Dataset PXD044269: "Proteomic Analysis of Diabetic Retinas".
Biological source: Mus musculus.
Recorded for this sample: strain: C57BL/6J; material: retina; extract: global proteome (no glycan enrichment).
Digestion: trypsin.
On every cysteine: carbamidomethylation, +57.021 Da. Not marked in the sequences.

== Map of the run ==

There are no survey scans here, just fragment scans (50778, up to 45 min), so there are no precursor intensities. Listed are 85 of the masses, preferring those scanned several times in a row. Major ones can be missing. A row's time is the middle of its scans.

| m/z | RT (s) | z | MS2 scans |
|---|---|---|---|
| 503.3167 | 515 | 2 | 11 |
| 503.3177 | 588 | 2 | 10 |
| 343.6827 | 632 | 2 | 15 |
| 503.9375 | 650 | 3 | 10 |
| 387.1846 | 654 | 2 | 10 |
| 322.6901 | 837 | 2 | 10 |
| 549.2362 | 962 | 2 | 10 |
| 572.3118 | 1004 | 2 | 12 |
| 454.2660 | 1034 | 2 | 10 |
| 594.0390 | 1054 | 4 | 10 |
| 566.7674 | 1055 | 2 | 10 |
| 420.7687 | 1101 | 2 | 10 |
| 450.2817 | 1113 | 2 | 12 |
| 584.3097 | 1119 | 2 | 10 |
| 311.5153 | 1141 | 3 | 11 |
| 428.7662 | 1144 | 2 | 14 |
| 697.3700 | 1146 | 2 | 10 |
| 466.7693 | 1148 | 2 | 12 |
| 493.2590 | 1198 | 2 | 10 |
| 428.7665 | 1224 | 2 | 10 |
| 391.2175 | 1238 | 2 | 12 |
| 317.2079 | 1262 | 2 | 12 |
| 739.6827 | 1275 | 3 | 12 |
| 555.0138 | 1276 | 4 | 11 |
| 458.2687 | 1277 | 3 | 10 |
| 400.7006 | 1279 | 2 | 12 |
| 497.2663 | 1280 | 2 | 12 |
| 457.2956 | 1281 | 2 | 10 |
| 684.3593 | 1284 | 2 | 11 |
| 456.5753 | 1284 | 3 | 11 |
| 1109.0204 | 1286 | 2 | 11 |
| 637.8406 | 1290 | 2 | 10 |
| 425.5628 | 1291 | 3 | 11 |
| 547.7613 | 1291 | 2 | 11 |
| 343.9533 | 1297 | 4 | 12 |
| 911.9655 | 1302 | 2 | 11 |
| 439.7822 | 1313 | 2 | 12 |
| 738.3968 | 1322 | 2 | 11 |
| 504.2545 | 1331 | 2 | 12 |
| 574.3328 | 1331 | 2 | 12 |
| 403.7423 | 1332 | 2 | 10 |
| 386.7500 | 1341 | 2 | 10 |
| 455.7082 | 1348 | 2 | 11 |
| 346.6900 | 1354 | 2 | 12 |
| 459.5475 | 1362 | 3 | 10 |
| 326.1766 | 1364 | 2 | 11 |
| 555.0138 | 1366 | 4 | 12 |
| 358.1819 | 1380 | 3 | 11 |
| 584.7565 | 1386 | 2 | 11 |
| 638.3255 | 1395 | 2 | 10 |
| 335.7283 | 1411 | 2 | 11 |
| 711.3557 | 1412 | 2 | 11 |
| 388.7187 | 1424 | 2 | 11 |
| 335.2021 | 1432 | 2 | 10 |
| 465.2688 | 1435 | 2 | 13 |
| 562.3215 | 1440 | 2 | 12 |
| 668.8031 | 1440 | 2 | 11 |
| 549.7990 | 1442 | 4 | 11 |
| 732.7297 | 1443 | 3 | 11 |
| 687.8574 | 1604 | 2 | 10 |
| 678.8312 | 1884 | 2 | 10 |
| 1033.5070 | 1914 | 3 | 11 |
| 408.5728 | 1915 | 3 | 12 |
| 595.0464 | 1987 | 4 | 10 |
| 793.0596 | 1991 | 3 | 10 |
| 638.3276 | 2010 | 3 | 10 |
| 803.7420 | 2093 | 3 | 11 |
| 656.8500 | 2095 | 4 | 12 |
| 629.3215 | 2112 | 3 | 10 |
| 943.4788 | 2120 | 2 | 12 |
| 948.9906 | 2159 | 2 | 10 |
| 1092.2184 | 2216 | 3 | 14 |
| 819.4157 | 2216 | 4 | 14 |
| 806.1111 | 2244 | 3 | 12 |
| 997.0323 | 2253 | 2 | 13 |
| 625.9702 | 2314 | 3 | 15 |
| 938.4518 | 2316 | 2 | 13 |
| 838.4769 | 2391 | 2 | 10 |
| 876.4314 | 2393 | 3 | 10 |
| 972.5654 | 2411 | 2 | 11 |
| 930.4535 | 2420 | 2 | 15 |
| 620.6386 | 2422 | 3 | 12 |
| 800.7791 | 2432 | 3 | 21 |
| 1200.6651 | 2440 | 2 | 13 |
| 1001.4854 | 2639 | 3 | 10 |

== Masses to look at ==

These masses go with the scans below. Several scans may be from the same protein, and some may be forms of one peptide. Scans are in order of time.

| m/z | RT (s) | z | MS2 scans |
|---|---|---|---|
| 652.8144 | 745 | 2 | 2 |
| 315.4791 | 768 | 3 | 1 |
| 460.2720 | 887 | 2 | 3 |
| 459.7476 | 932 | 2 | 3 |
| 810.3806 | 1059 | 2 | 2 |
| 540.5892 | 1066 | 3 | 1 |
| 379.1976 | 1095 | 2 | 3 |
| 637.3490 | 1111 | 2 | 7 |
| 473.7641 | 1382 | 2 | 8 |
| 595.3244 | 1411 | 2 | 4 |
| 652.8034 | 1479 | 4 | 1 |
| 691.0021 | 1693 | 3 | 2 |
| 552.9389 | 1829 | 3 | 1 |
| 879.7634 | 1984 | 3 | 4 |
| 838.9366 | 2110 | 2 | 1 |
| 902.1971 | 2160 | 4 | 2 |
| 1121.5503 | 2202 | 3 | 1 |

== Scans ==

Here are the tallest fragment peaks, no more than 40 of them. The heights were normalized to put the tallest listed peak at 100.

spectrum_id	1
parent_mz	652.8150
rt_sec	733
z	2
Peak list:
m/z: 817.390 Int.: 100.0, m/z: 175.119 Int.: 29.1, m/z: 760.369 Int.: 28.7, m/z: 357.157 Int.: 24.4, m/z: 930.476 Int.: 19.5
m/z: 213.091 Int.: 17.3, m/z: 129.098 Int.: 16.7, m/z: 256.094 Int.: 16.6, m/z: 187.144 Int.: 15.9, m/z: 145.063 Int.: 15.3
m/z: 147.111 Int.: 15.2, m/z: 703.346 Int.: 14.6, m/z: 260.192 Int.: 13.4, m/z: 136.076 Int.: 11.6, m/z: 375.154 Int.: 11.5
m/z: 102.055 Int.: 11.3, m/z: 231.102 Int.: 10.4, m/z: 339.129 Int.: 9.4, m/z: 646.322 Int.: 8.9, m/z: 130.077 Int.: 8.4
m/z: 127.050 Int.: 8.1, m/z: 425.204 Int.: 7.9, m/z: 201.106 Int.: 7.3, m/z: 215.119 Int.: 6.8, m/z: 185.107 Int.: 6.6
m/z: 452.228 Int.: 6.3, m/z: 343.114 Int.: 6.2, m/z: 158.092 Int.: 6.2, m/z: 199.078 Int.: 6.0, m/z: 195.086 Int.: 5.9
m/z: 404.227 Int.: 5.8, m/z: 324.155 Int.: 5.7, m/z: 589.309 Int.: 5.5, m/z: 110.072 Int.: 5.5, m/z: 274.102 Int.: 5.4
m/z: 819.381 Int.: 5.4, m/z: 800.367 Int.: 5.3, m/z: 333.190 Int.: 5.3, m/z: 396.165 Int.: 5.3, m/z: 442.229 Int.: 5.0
Peptide: GSETLGGGGGGAAGTR
Estimated confidence: very strong
Protein: Sodium- and chloride-dependent GABA transporter 3 (Slc6a11, P31650)
Assigned peaks: y11 = 817.39, y1 = 175.12, y10 = 760.37, y12 = 930.48, b3-H2O = 256.09, b2 = 145.06, y9 = 703.35, b4 = 375.15, imm. E = 102.06, y8 = 646.32, b2-H2O = 127.05, y1-NH3 = 158.09, y4 = 404.23, y7 = 589.31, b3 = 274.10, y11-NH3 = 800.37, y3 = 333.19

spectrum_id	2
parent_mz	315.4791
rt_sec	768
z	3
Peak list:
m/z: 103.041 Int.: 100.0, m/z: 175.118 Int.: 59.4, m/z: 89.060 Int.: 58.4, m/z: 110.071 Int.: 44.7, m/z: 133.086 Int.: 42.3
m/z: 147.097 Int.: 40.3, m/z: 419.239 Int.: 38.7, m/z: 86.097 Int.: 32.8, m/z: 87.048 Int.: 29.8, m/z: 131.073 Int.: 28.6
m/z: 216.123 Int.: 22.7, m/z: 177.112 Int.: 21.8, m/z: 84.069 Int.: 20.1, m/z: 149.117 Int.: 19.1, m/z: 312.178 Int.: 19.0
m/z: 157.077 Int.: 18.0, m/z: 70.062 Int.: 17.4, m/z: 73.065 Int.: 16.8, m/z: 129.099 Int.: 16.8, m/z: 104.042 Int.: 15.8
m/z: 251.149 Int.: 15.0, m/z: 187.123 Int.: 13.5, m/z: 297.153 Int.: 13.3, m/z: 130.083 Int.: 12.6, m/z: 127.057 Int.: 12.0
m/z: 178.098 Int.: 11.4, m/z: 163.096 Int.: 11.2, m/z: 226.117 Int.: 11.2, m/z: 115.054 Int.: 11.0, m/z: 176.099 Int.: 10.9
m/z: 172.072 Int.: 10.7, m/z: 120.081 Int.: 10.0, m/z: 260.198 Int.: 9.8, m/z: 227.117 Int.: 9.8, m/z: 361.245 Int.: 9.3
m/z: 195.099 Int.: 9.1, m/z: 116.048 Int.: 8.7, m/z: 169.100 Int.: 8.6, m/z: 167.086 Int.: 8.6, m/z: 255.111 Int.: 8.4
Peptide: SDEGHPFR
Estimated confidence: strong
Protein: Reticulon-4 (Rtn4, Q99P72)
Assigned peaks: y1 = 175.12, imm. H = 110.07, y3 = 419.24, imm. F = 120.08

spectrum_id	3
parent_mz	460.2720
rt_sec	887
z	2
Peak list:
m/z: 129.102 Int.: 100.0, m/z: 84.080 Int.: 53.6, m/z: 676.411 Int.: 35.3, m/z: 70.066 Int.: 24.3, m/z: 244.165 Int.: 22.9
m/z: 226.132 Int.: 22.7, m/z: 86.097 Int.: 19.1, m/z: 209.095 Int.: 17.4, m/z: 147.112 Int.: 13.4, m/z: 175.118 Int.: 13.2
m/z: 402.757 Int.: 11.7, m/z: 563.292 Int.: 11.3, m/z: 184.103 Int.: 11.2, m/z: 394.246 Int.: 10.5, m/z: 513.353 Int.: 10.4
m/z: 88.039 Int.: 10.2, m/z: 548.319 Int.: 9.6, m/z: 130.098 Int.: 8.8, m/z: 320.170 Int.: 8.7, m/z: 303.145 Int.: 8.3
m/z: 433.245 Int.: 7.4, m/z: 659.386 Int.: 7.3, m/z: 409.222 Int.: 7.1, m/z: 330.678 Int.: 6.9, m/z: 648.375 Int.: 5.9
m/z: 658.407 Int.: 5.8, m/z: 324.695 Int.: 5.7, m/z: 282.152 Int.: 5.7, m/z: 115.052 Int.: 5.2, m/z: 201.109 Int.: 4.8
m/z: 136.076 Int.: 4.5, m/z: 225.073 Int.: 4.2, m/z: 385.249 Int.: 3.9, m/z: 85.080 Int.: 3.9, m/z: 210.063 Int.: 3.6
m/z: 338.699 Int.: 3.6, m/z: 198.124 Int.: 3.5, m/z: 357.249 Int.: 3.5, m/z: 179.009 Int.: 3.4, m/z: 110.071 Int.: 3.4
Peptide: DKYRLPK
Estimated confidence: very strong
Protein: Complexin-3 (Cplx3, Q8R1B5) (or a close relative)
Assigned peaks: y1-H2O = 129.10, imm. K-NH3 = 84.08, y5 = 676.41, imm. P = 70.07, y2 = 244.17, imm. L/I = 86.10, y1 = 147.11, y6²⁺ = 402.76, b4 = 563.29, y6-NH3²⁺ = 394.25, y4 = 513.35, a1 = 88.04, y5-NH3 = 659.39, b4²⁺ = 282.15, imm. Y = 136.08, y3 = 357.25

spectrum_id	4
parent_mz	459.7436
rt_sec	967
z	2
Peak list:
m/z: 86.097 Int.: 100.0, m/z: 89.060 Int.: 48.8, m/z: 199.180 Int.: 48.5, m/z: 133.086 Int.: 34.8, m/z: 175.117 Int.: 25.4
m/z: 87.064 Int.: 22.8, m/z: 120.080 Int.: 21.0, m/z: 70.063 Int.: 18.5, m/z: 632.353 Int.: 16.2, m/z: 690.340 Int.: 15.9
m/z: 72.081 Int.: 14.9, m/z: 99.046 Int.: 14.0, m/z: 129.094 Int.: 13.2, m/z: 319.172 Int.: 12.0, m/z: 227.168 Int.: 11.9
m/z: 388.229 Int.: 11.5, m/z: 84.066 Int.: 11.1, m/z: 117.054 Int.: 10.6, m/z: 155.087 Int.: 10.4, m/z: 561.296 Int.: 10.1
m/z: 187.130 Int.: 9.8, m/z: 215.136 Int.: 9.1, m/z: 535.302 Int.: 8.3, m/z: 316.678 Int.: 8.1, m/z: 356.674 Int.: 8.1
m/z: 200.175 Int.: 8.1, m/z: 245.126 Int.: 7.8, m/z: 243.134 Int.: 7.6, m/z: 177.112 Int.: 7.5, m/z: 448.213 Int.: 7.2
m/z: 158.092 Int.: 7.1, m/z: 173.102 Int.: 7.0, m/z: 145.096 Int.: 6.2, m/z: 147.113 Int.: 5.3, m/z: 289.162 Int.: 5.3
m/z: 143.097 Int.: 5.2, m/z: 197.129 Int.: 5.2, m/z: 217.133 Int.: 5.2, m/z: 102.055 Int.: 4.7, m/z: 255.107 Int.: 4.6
Peptide: ATNPFVNR
Estimated confidence: very strong
Protein: Reticulon-4 (Rtn4, Q99P72)
Assigned peaks: y1 = 175.12, imm. F = 120.08, imm. P = 70.06, y5 = 632.35, imm. V = 72.08, y3 = 388.23, y4 = 535.30, y5²⁺ = 316.68, y1-NH3 = 158.09, a2 = 145.10, y2 = 289.16
Apparently also in the isolation window: IIEIEGSR [z=2] - y3 = 319.17, y4 = 448.21, y5 = 561.30, y6 = 690.34

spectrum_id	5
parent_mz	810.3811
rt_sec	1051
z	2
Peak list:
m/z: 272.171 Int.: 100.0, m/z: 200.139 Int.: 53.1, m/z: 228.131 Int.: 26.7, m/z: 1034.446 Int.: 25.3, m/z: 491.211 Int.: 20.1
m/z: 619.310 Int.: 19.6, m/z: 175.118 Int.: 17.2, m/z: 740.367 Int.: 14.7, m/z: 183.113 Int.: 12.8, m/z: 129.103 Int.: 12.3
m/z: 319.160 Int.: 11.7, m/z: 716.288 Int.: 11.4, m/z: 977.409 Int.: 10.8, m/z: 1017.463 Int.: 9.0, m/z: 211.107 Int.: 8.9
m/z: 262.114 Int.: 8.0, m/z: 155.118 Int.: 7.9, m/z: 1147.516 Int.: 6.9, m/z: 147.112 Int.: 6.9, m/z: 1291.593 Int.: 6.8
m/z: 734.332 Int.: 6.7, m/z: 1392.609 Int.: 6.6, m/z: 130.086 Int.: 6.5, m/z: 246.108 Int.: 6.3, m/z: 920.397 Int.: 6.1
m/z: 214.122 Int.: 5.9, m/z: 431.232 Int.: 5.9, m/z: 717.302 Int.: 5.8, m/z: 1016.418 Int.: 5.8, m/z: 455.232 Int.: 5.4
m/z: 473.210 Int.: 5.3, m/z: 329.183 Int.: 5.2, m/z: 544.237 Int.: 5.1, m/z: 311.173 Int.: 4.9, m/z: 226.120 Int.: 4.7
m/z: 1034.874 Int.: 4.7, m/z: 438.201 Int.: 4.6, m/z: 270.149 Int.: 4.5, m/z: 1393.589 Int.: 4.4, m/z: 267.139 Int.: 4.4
Peptide: NLTGSLGGGEDKGDGDK
Estimated confidence: very strong
Protein: Complexin-3 (Cplx3, Q8R1B5)
Assigned peaks: a2 = 200.14, b2 = 228.13, y11 = 1034.45, y5 = 491.21, y6 = 619.31, b9-NH3 = 740.37, y1-H2O = 129.10, y3 = 319.16, y10 = 977.41, b2-NH3 = 211.11, y12 = 1147.52, y1 = 147.11, y14 = 1291.59, y7 = 734.33, y15 = 1392.61, y1-NH3 = 130.09, int(TGS) = 246.11, y9 = 920.40, y7-NH3 = 717.30, y11-H2O = 1016.42, b5-H2O = 455.23, b3 = 329.18, b3-H2O = 311.17

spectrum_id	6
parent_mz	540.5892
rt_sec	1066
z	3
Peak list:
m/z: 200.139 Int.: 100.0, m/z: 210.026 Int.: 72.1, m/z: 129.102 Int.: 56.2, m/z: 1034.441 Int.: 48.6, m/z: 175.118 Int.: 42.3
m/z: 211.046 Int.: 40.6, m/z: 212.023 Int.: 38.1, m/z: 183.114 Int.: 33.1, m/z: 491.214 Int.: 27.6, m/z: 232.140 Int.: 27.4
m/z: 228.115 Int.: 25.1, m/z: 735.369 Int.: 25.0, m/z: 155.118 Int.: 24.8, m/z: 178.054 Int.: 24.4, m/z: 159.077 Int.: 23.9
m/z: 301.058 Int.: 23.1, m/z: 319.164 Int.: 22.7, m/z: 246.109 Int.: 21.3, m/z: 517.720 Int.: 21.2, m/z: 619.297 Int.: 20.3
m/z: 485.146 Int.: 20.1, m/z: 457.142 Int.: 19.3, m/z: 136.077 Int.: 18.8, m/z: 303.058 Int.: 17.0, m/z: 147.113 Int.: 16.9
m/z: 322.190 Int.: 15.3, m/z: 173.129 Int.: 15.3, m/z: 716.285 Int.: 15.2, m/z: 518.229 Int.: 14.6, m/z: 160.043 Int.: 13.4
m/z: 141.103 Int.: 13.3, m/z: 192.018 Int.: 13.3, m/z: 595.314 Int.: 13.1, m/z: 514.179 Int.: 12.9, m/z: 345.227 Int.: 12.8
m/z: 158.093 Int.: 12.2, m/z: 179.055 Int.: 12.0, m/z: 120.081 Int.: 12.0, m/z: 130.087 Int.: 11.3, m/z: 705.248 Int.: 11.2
Same neutral mass as scan 5, at another charge and at about the same time. Recurring here: scan 5's y1, y3, y5, y6 and y11.
Peptide: NLTGSLGGGEDKGDGDK
Estimated confidence: strong
Protein: Complexin-3 (Cplx3, Q8R1B5)
Assigned peaks: a2 = 200.14, y1-H2O = 129.10, y11 = 1034.44, y5 = 491.21, y3 = 319.16, y5²⁺ = 246.11, y11²⁺ = 517.72, y6 = 619.30, y1 = 147.11, y1-NH3 = 130.09

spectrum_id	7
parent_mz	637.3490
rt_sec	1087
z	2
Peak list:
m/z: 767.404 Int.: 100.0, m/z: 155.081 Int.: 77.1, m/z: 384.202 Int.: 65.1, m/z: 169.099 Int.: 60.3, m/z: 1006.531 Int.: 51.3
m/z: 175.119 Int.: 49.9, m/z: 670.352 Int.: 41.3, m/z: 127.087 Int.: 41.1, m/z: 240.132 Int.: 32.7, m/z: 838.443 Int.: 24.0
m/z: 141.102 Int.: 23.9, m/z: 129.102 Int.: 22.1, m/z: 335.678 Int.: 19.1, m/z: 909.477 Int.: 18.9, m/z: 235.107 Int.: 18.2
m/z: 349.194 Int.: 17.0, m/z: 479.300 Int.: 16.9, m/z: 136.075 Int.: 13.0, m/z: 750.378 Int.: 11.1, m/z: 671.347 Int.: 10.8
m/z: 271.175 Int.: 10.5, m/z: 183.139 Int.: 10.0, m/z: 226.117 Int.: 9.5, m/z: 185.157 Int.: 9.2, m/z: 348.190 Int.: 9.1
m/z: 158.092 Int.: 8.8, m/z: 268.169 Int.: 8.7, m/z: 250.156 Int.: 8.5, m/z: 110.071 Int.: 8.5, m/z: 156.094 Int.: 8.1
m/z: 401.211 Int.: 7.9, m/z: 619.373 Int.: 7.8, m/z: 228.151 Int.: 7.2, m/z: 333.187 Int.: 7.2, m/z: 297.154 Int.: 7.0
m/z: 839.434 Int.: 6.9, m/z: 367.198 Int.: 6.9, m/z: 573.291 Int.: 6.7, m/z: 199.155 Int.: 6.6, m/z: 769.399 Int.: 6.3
Peptide: GPLPAAPPTAPER
Estimated confidence: very strong
Protein: Reticulon-4 (Rtn4, Q99P72)
Assigned peaks: y7 = 767.40, b2 = 155.08, y7²⁺ = 384.20, int(PA) = 169.10, y10 = 1006.53, y1 = 175.12, y6 = 670.35, a2 = 127.09, y8 = 838.44, int(PA-CO) = 141.10, y6²⁺ = 335.68, y9 = 909.48, y7-NH3 = 750.38, y1-NH3 = 158.09, b3 = 268.17, b3-H2O = 250.16, y3 = 401.21, int(APPT) = 367.20, y5 = 573.29

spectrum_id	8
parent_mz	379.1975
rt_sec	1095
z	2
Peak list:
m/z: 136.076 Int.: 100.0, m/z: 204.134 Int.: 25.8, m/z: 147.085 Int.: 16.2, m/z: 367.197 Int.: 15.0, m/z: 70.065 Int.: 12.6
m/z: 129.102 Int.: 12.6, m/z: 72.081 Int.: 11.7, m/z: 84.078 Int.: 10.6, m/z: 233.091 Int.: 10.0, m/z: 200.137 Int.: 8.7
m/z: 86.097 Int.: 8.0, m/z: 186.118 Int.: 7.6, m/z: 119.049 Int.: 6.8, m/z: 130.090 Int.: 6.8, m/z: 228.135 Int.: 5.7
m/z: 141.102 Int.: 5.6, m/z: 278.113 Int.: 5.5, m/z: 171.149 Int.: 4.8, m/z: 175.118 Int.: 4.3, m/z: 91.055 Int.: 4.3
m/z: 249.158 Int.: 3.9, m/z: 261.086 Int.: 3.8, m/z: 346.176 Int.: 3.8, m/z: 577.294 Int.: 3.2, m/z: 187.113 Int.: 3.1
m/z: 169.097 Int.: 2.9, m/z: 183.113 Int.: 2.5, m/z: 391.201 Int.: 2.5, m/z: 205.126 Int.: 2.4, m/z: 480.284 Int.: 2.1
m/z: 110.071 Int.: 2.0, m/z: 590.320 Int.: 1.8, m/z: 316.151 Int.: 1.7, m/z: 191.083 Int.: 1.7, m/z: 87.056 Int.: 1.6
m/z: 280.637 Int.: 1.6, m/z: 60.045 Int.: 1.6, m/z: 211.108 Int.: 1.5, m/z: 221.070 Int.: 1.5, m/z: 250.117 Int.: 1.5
Peptide: none found

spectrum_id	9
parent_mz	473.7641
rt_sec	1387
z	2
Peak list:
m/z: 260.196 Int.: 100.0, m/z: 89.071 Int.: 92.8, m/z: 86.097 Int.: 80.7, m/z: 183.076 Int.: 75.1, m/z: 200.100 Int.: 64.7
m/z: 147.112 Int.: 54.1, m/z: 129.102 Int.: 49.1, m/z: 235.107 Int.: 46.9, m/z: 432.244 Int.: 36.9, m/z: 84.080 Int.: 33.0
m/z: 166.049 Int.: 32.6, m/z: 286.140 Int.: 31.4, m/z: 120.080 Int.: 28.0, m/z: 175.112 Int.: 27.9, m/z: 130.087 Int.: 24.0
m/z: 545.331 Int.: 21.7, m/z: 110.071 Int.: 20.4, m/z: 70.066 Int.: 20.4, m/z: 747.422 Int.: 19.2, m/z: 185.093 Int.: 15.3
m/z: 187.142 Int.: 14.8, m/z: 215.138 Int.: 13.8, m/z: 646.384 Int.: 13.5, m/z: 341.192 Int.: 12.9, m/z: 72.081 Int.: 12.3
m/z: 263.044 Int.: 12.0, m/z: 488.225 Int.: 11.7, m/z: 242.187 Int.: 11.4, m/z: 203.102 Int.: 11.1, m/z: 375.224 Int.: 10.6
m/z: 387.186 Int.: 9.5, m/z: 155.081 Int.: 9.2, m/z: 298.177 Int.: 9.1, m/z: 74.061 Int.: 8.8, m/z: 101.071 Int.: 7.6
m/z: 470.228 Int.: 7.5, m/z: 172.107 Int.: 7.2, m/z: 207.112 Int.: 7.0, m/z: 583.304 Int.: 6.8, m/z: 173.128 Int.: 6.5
Peptide: AQTTLGDLK
Estimated confidence: very strong
Protein: Complexin-3 (Cplx3, Q8R1B5)
Assigned peaks: y2 = 260.20, imm. L/I = 86.10, b2-NH3 = 183.08, b2 = 200.10, y1 = 147.11, y1-H2O = 129.10, y4 = 432.24, imm. K-NH3 = 84.08, int(LGD) = 286.14, y1-NH3 = 130.09, y5 = 545.33, y7 = 747.42, int(TT-H2O) = 185.09, int(TL-CO) = 187.14, int(TL) = 215.14, y6 = 646.38, y2-H2O = 242.19, int(TT) = 203.10, y3 = 375.22, int(TLGD) = 387.19, imm. T = 74.06, imm. Q = 101.07, a2 = 172.11

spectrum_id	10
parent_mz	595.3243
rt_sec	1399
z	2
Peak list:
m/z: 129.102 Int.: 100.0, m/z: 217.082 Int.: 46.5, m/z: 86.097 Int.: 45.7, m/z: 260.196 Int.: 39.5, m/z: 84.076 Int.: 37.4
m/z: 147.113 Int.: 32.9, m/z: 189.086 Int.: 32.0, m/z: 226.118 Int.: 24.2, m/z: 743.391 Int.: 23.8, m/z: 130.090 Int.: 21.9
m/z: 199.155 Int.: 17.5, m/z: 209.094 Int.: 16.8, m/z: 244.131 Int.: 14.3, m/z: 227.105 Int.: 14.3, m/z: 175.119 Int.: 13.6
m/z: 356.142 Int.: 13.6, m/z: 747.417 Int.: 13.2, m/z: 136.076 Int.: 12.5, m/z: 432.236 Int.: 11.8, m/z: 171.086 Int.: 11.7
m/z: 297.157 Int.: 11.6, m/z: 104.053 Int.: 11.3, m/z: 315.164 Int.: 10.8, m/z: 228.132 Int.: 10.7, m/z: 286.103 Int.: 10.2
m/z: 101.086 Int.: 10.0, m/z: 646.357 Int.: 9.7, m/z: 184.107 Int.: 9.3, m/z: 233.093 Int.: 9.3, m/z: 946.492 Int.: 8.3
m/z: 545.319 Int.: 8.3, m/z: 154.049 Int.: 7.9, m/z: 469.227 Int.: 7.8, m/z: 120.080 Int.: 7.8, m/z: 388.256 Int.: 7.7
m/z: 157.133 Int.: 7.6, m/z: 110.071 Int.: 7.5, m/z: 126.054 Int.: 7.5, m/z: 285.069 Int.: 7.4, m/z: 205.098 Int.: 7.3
Against scan 9, the neutral mass is about 243.12 Da heavier. The peaks in common include scan 9's y1, y2, y4, y5 and y7.
Peptide: DKAQTTLGDLK
Estimated confidence: very strong
Protein: Complexin-3 (Cplx3, Q8R1B5)
Assigned peaks: y1-H2O = 129.10, imm. L/I = 86.10, y2 = 260.20, y1 = 147.11, b2-H2O = 226.12, b2 = 244.13, b2-NH3 = 227.11, y7 = 747.42, y4 = 432.24, b3-H2O = 297.16, b3 = 315.16, y5 = 545.32

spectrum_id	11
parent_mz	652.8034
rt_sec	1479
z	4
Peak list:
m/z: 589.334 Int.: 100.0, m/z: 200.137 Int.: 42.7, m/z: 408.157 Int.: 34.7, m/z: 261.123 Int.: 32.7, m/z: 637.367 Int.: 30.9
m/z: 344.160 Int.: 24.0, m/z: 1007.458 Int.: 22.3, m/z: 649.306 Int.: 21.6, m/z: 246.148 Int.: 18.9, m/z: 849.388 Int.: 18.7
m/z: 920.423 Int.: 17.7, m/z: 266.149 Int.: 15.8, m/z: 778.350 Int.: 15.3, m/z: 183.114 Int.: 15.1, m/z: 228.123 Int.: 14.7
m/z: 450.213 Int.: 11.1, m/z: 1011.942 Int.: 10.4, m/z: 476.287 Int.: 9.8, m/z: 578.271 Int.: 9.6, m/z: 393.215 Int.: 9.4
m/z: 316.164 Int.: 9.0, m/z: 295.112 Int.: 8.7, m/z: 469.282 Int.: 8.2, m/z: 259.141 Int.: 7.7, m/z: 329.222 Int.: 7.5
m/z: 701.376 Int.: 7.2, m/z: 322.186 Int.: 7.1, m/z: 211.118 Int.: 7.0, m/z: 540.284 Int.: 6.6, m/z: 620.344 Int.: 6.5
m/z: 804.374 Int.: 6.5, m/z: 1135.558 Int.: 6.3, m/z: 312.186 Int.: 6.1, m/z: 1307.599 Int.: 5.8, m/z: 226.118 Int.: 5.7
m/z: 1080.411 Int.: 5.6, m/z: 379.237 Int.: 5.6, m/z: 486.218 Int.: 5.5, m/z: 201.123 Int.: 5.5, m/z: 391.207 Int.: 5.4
Compared with scan 6, this peptide measures about 988.44 Da heavier. Shifted by that mass, divided by the ion's charge: scan 6's y1 to 1135.56 (y11 here), y3 to 1307.60 (y13 here), y11²⁺ to 1011.94 (y21²⁺ here).
Peptide: NLTGSLGGGEDKGDGDKSAAEAQGMSR
Estimated confidence: strong
Protein: Complexin-3 (Cplx3, Q8R1B5)
Assigned peaks: a2 = 200.14, y10 = 1007.46, y6 = 649.31, y8 = 849.39, y9 = 920.42, y7 = 778.35, y4 = 450.21, y21²⁺ = 1011.94, y5 = 578.27, y16²⁺ = 804.37, y11 = 1135.56, y13 = 1307.60

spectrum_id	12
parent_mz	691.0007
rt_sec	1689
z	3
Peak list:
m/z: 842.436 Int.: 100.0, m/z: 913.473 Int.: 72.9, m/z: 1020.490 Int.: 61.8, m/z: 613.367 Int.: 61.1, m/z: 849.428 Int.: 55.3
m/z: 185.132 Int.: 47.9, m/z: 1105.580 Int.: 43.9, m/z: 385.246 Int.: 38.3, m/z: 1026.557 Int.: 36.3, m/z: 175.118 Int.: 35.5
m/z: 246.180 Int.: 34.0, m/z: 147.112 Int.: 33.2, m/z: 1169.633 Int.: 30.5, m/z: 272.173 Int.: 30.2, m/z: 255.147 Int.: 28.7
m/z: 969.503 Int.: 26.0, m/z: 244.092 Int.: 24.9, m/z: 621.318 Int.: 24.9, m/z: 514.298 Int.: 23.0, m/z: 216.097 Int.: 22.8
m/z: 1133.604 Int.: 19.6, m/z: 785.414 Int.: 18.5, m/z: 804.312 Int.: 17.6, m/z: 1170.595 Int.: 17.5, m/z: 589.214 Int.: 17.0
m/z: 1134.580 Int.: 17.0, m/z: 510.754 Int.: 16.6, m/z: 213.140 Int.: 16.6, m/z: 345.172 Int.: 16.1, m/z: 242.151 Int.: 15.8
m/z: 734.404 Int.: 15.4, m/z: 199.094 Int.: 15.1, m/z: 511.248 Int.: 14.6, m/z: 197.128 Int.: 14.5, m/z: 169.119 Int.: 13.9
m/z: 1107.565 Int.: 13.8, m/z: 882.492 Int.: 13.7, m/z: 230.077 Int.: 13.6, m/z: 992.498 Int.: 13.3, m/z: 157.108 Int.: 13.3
Peptide: NETDESQIQLAGGDVELPR
Estimated confidence: very strong
Protein: Complexin-3 (Cplx3, Q8R1B5)
Assigned peaks: y8 = 842.44, y9 = 913.47, y5 = 613.37, y10 = 1026.56, y1 = 175.12, y2 = 272.17, y2-NH3 = 255.15, b2 = 244.09, y4 = 514.30, a2 = 216.10, y7 = 785.41, b5 = 589.21, int(QI) = 242.15, int(GGD) = 230.08, y1-H2O = 157.11

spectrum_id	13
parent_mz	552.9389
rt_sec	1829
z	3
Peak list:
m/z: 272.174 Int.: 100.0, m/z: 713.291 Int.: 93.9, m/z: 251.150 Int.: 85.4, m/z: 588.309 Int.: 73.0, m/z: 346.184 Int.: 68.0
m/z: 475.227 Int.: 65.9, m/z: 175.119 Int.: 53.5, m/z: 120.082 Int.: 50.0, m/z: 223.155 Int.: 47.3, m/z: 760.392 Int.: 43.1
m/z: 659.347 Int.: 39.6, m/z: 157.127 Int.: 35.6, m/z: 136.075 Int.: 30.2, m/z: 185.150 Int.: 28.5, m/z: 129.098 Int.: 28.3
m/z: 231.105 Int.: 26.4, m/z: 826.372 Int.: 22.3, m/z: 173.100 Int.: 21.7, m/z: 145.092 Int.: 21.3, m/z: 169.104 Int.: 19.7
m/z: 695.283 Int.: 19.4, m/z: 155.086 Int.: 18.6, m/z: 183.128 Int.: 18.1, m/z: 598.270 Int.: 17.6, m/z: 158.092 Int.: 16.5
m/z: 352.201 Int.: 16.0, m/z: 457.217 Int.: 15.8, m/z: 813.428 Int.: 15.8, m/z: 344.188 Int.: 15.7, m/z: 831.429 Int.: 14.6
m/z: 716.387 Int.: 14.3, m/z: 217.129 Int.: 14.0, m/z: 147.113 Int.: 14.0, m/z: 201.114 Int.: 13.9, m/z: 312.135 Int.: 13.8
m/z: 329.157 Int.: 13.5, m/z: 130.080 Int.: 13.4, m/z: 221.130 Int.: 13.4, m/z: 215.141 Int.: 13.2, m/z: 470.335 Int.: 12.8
Peptide: HLTMDDLATALEGNR
Estimated confidence: very strong
Protein: Branched-chain-amino-acid aminotransferase, cytosolic (Bcat1, P24288)
Assigned peaks: b6 = 713.29, b2 = 251.15, y5 = 588.31, y3 = 346.18, y4 = 475.23, y1 = 175.12, a2 = 223.16, y7 = 760.39, y6 = 659.35, b7 = 826.37, b6-H2O = 695.28, b5 = 598.27, y1-NH3 = 158.09, b3 = 352.20, y4-H2O = 457.22, y8-H2O = 813.43, y8 = 831.43, y3-NH3 = 329.16, int(LT) = 215.14

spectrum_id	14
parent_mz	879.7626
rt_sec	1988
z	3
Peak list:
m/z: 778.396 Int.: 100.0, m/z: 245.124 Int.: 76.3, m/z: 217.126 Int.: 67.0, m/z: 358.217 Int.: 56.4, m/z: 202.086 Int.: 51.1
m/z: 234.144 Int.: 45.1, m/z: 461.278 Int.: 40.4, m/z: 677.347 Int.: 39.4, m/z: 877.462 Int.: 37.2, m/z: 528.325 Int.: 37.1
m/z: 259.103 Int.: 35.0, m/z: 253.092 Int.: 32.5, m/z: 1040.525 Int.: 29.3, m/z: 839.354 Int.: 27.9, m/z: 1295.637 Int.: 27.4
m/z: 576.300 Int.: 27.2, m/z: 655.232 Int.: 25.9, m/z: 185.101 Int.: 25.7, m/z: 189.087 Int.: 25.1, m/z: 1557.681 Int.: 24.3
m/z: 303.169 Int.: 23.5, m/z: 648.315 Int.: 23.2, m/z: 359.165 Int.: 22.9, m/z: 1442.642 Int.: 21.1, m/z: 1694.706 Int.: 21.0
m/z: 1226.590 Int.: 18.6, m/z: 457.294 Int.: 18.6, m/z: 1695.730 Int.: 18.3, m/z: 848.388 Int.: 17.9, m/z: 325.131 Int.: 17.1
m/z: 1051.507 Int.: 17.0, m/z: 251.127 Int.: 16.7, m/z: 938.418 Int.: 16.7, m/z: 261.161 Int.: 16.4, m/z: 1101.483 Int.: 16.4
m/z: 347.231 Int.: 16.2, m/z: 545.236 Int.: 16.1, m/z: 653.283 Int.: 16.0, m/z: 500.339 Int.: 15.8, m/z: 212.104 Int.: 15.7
Peptide: TSNPFLVAIHDSEADYVTTDNLSK
Estimated confidence: very strong
Protein: Reticulon-4 (Rtn4, Q99P72)
Assigned peaks: y7 = 778.40, y2 = 234.14, y4 = 461.28, y6 = 677.35, y8 = 877.46, y9 = 1040.53, y15-NH3²⁺ = 839.35, y5 = 576.30, b2 = 189.09, y14 = 1557.68, y11 = 1226.59, y3 = 347.23

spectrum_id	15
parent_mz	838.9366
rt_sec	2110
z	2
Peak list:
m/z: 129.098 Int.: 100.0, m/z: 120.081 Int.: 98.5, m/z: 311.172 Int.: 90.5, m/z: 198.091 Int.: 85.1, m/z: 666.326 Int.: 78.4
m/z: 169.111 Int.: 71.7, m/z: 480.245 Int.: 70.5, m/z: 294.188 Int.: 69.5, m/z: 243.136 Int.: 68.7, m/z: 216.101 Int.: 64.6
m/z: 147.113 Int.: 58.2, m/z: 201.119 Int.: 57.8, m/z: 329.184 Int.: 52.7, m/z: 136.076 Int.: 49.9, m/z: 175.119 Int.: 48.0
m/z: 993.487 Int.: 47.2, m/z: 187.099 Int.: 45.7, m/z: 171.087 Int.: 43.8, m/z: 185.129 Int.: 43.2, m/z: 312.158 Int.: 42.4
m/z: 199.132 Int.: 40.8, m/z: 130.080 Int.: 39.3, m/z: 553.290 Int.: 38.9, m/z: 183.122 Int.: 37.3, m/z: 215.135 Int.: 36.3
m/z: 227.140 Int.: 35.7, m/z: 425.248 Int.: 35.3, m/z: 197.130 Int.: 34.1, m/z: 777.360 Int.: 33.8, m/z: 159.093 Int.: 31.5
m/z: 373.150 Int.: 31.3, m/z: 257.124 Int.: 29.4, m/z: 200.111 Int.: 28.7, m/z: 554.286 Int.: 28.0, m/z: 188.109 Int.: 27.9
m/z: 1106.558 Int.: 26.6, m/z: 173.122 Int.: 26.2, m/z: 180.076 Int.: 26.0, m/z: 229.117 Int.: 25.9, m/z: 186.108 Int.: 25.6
Peptide: QSILELAQQWGEFK
Estimated confidence: very strong
Protein: Branched-chain-amino-acid aminotransferase, cytosolic (Bcat1, P24288)
Assigned peaks: imm. F = 120.08, b3-H2O = 311.17, b2-H2O = 198.09, y5 = 666.33, y4 = 480.25, int(LE) = 243.14, b2 = 216.10, y1 = 147.11, b3 = 329.18, y8 = 993.49, int(LA) = 185.13, b3-NH3 = 312.16, b5-H2O = 553.29, y6-NH3 = 777.36, imm. W = 159.09, int(WGE) = 373.15, int(QQ) = 257.12, b5-NH3 = 554.29, y9 = 1106.56

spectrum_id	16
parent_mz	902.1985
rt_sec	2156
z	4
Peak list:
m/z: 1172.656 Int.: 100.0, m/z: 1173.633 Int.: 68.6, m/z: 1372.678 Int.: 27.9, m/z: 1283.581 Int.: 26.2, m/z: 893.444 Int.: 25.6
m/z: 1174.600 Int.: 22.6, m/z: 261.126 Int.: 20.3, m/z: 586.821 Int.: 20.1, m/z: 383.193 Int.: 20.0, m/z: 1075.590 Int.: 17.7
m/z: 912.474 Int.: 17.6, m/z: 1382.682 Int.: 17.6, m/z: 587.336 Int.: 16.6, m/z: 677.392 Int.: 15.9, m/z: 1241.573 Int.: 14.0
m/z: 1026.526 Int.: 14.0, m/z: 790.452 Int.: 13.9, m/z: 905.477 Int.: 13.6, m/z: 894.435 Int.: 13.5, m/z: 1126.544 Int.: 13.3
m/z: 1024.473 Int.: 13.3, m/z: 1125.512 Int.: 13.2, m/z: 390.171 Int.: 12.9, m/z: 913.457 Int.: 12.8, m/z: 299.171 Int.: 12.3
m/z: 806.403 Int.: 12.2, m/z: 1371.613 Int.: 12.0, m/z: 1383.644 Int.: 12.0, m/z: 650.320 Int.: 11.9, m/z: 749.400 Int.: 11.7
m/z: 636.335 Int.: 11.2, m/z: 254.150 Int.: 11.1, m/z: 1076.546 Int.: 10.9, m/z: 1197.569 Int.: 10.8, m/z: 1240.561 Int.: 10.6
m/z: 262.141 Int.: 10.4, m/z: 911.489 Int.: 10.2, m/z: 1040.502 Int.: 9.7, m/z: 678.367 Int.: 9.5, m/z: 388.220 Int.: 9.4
Peptide: M[Oxidation]IEEDTEEEEDKASVLGQLASLPGLDLSSLKDK
Estimated confidence: strong
Protein: Complexin-3 (Cplx3, Q8R1B5)
Assigned peaks: y11 = 1172.66, b2 = 261.13, y11²⁺ = 586.82, int(PGLD) = 383.19, y10 = 1075.59, y6 = 677.39, y7 = 790.45, y8 = 905.48, b3 = 390.17, int(LGQ) = 299.17, y2 = 262.14, y13-NH3²⁺ = 678.37

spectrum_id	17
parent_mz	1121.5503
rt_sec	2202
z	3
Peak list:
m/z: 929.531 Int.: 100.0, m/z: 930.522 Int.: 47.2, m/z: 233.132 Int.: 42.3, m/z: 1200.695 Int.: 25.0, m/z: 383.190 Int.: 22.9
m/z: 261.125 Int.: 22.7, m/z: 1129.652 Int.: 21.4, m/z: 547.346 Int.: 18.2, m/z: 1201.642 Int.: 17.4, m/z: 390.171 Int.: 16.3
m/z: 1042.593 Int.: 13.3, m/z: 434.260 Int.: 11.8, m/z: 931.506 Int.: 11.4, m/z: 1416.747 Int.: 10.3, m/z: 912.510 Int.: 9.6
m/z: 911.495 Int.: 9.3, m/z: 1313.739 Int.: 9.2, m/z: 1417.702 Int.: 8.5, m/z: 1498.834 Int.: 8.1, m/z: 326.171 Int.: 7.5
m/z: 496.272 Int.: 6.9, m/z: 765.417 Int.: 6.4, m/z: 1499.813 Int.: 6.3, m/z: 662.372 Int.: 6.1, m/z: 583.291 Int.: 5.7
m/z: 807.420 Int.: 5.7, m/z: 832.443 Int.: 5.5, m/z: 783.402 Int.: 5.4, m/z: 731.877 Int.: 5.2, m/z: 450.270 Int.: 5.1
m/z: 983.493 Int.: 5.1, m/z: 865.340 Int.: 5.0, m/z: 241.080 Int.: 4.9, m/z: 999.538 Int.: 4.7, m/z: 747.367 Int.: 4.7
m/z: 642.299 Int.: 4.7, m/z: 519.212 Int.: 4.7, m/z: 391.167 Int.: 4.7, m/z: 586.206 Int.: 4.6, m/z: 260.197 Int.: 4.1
Compared with scan 16, the neutral mass is about 243.14 Da lighter. Recurring here: scan 16's b2 and b3. Shifted by that mass: scan 16's y6 to 434.26 (y4 here), y11 to 929.53 (y9 here).
Peptide: M[Oxidation]IEEDTEEEEDKASVLGQLASLPGLDLSSLK
Estimated confidence: strong
Protein: Complexin-3 (Cplx3, Q8R1B5)
Assigned peaks: y9 = 929.53, a2 = 233.13, y12 = 1200.70, int(PGLD) = 383.19, b2 = 261.13, y11 = 1129.65, y5 = 547.35, b3 = 390.17, y4 = 434.26, y9-NH3 = 912.51, y15 = 1498.83, b3-CH4SO = 326.17, y6 = 662.37, b4 = 519.21, y2 = 260.20

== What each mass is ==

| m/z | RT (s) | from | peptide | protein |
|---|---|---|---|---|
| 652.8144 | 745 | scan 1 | GSETLGGGGGGAAGTR | Slc6a11 |
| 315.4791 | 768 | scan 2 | SDEGHPFR | Rtn4 |
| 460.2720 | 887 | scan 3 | DKYRLPK | Cplx3 (or a close relative) |
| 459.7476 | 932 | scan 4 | ATNPFVNR | Rtn4 |
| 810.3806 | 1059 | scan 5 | NLTGSLGGGEDKGDGDK | Cplx3 |
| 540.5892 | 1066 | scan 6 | NLTGSLGGGEDKGDGDK | Cplx3 |
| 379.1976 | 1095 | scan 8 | no label | - |
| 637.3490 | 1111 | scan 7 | GPLPAAPPTAPER | Rtn4 |
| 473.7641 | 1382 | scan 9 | AQTTLGDLK | Cplx3 |
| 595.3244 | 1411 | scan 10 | DKAQTTLGDLK | Cplx3 |
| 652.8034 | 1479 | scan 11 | NLTGSLGGGEDKGDGDKSAAEAQGMSR | Cplx3 |
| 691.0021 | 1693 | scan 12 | NETDESQIQLAGGDVELPR | Cplx3 |
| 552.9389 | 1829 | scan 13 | HLTMDDLATALEGNR | Bcat1 |
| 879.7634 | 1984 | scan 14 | TSNPFLVAIHDSEADYVTTDNLSK | Rtn4 |
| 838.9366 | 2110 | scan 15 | QSILELAQQWGEFK | Bcat1 |
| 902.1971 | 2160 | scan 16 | M[Oxidation]IEEDTEEEEDKASVLGQLASLPGLDLSSLKDK | Cplx3 |
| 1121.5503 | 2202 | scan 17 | M[Oxidation]IEEDTEEEEDKASVLGQLASLPGLDLSSLK | Cplx3 |

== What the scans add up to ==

- Scans 2, 4, 7 and 14: 4 peptides of Reticulon-4 (Rtn4, Q99P72). These scans cover residues 90-102, 264-271, 492-515 and 1037-1044 of its 1162 residues.
- Scans 3, 5, 6, 9, 10, 11, 12, 16 and 17: 8 peptides of Complexin-3 (Cplx3, Q8R1B5). These scans cover residues 15-41, 78-103 and 108-149 of its 158 residues. 1 of the peptides could also come from a close relative.
- Scans 13 and 15: 2 peptides of Branched-chain-amino-acid aminotransferase, cytosolic (Bcat1, P24288). These scans cover residues 292-305 and 310-324 of its 386 residues.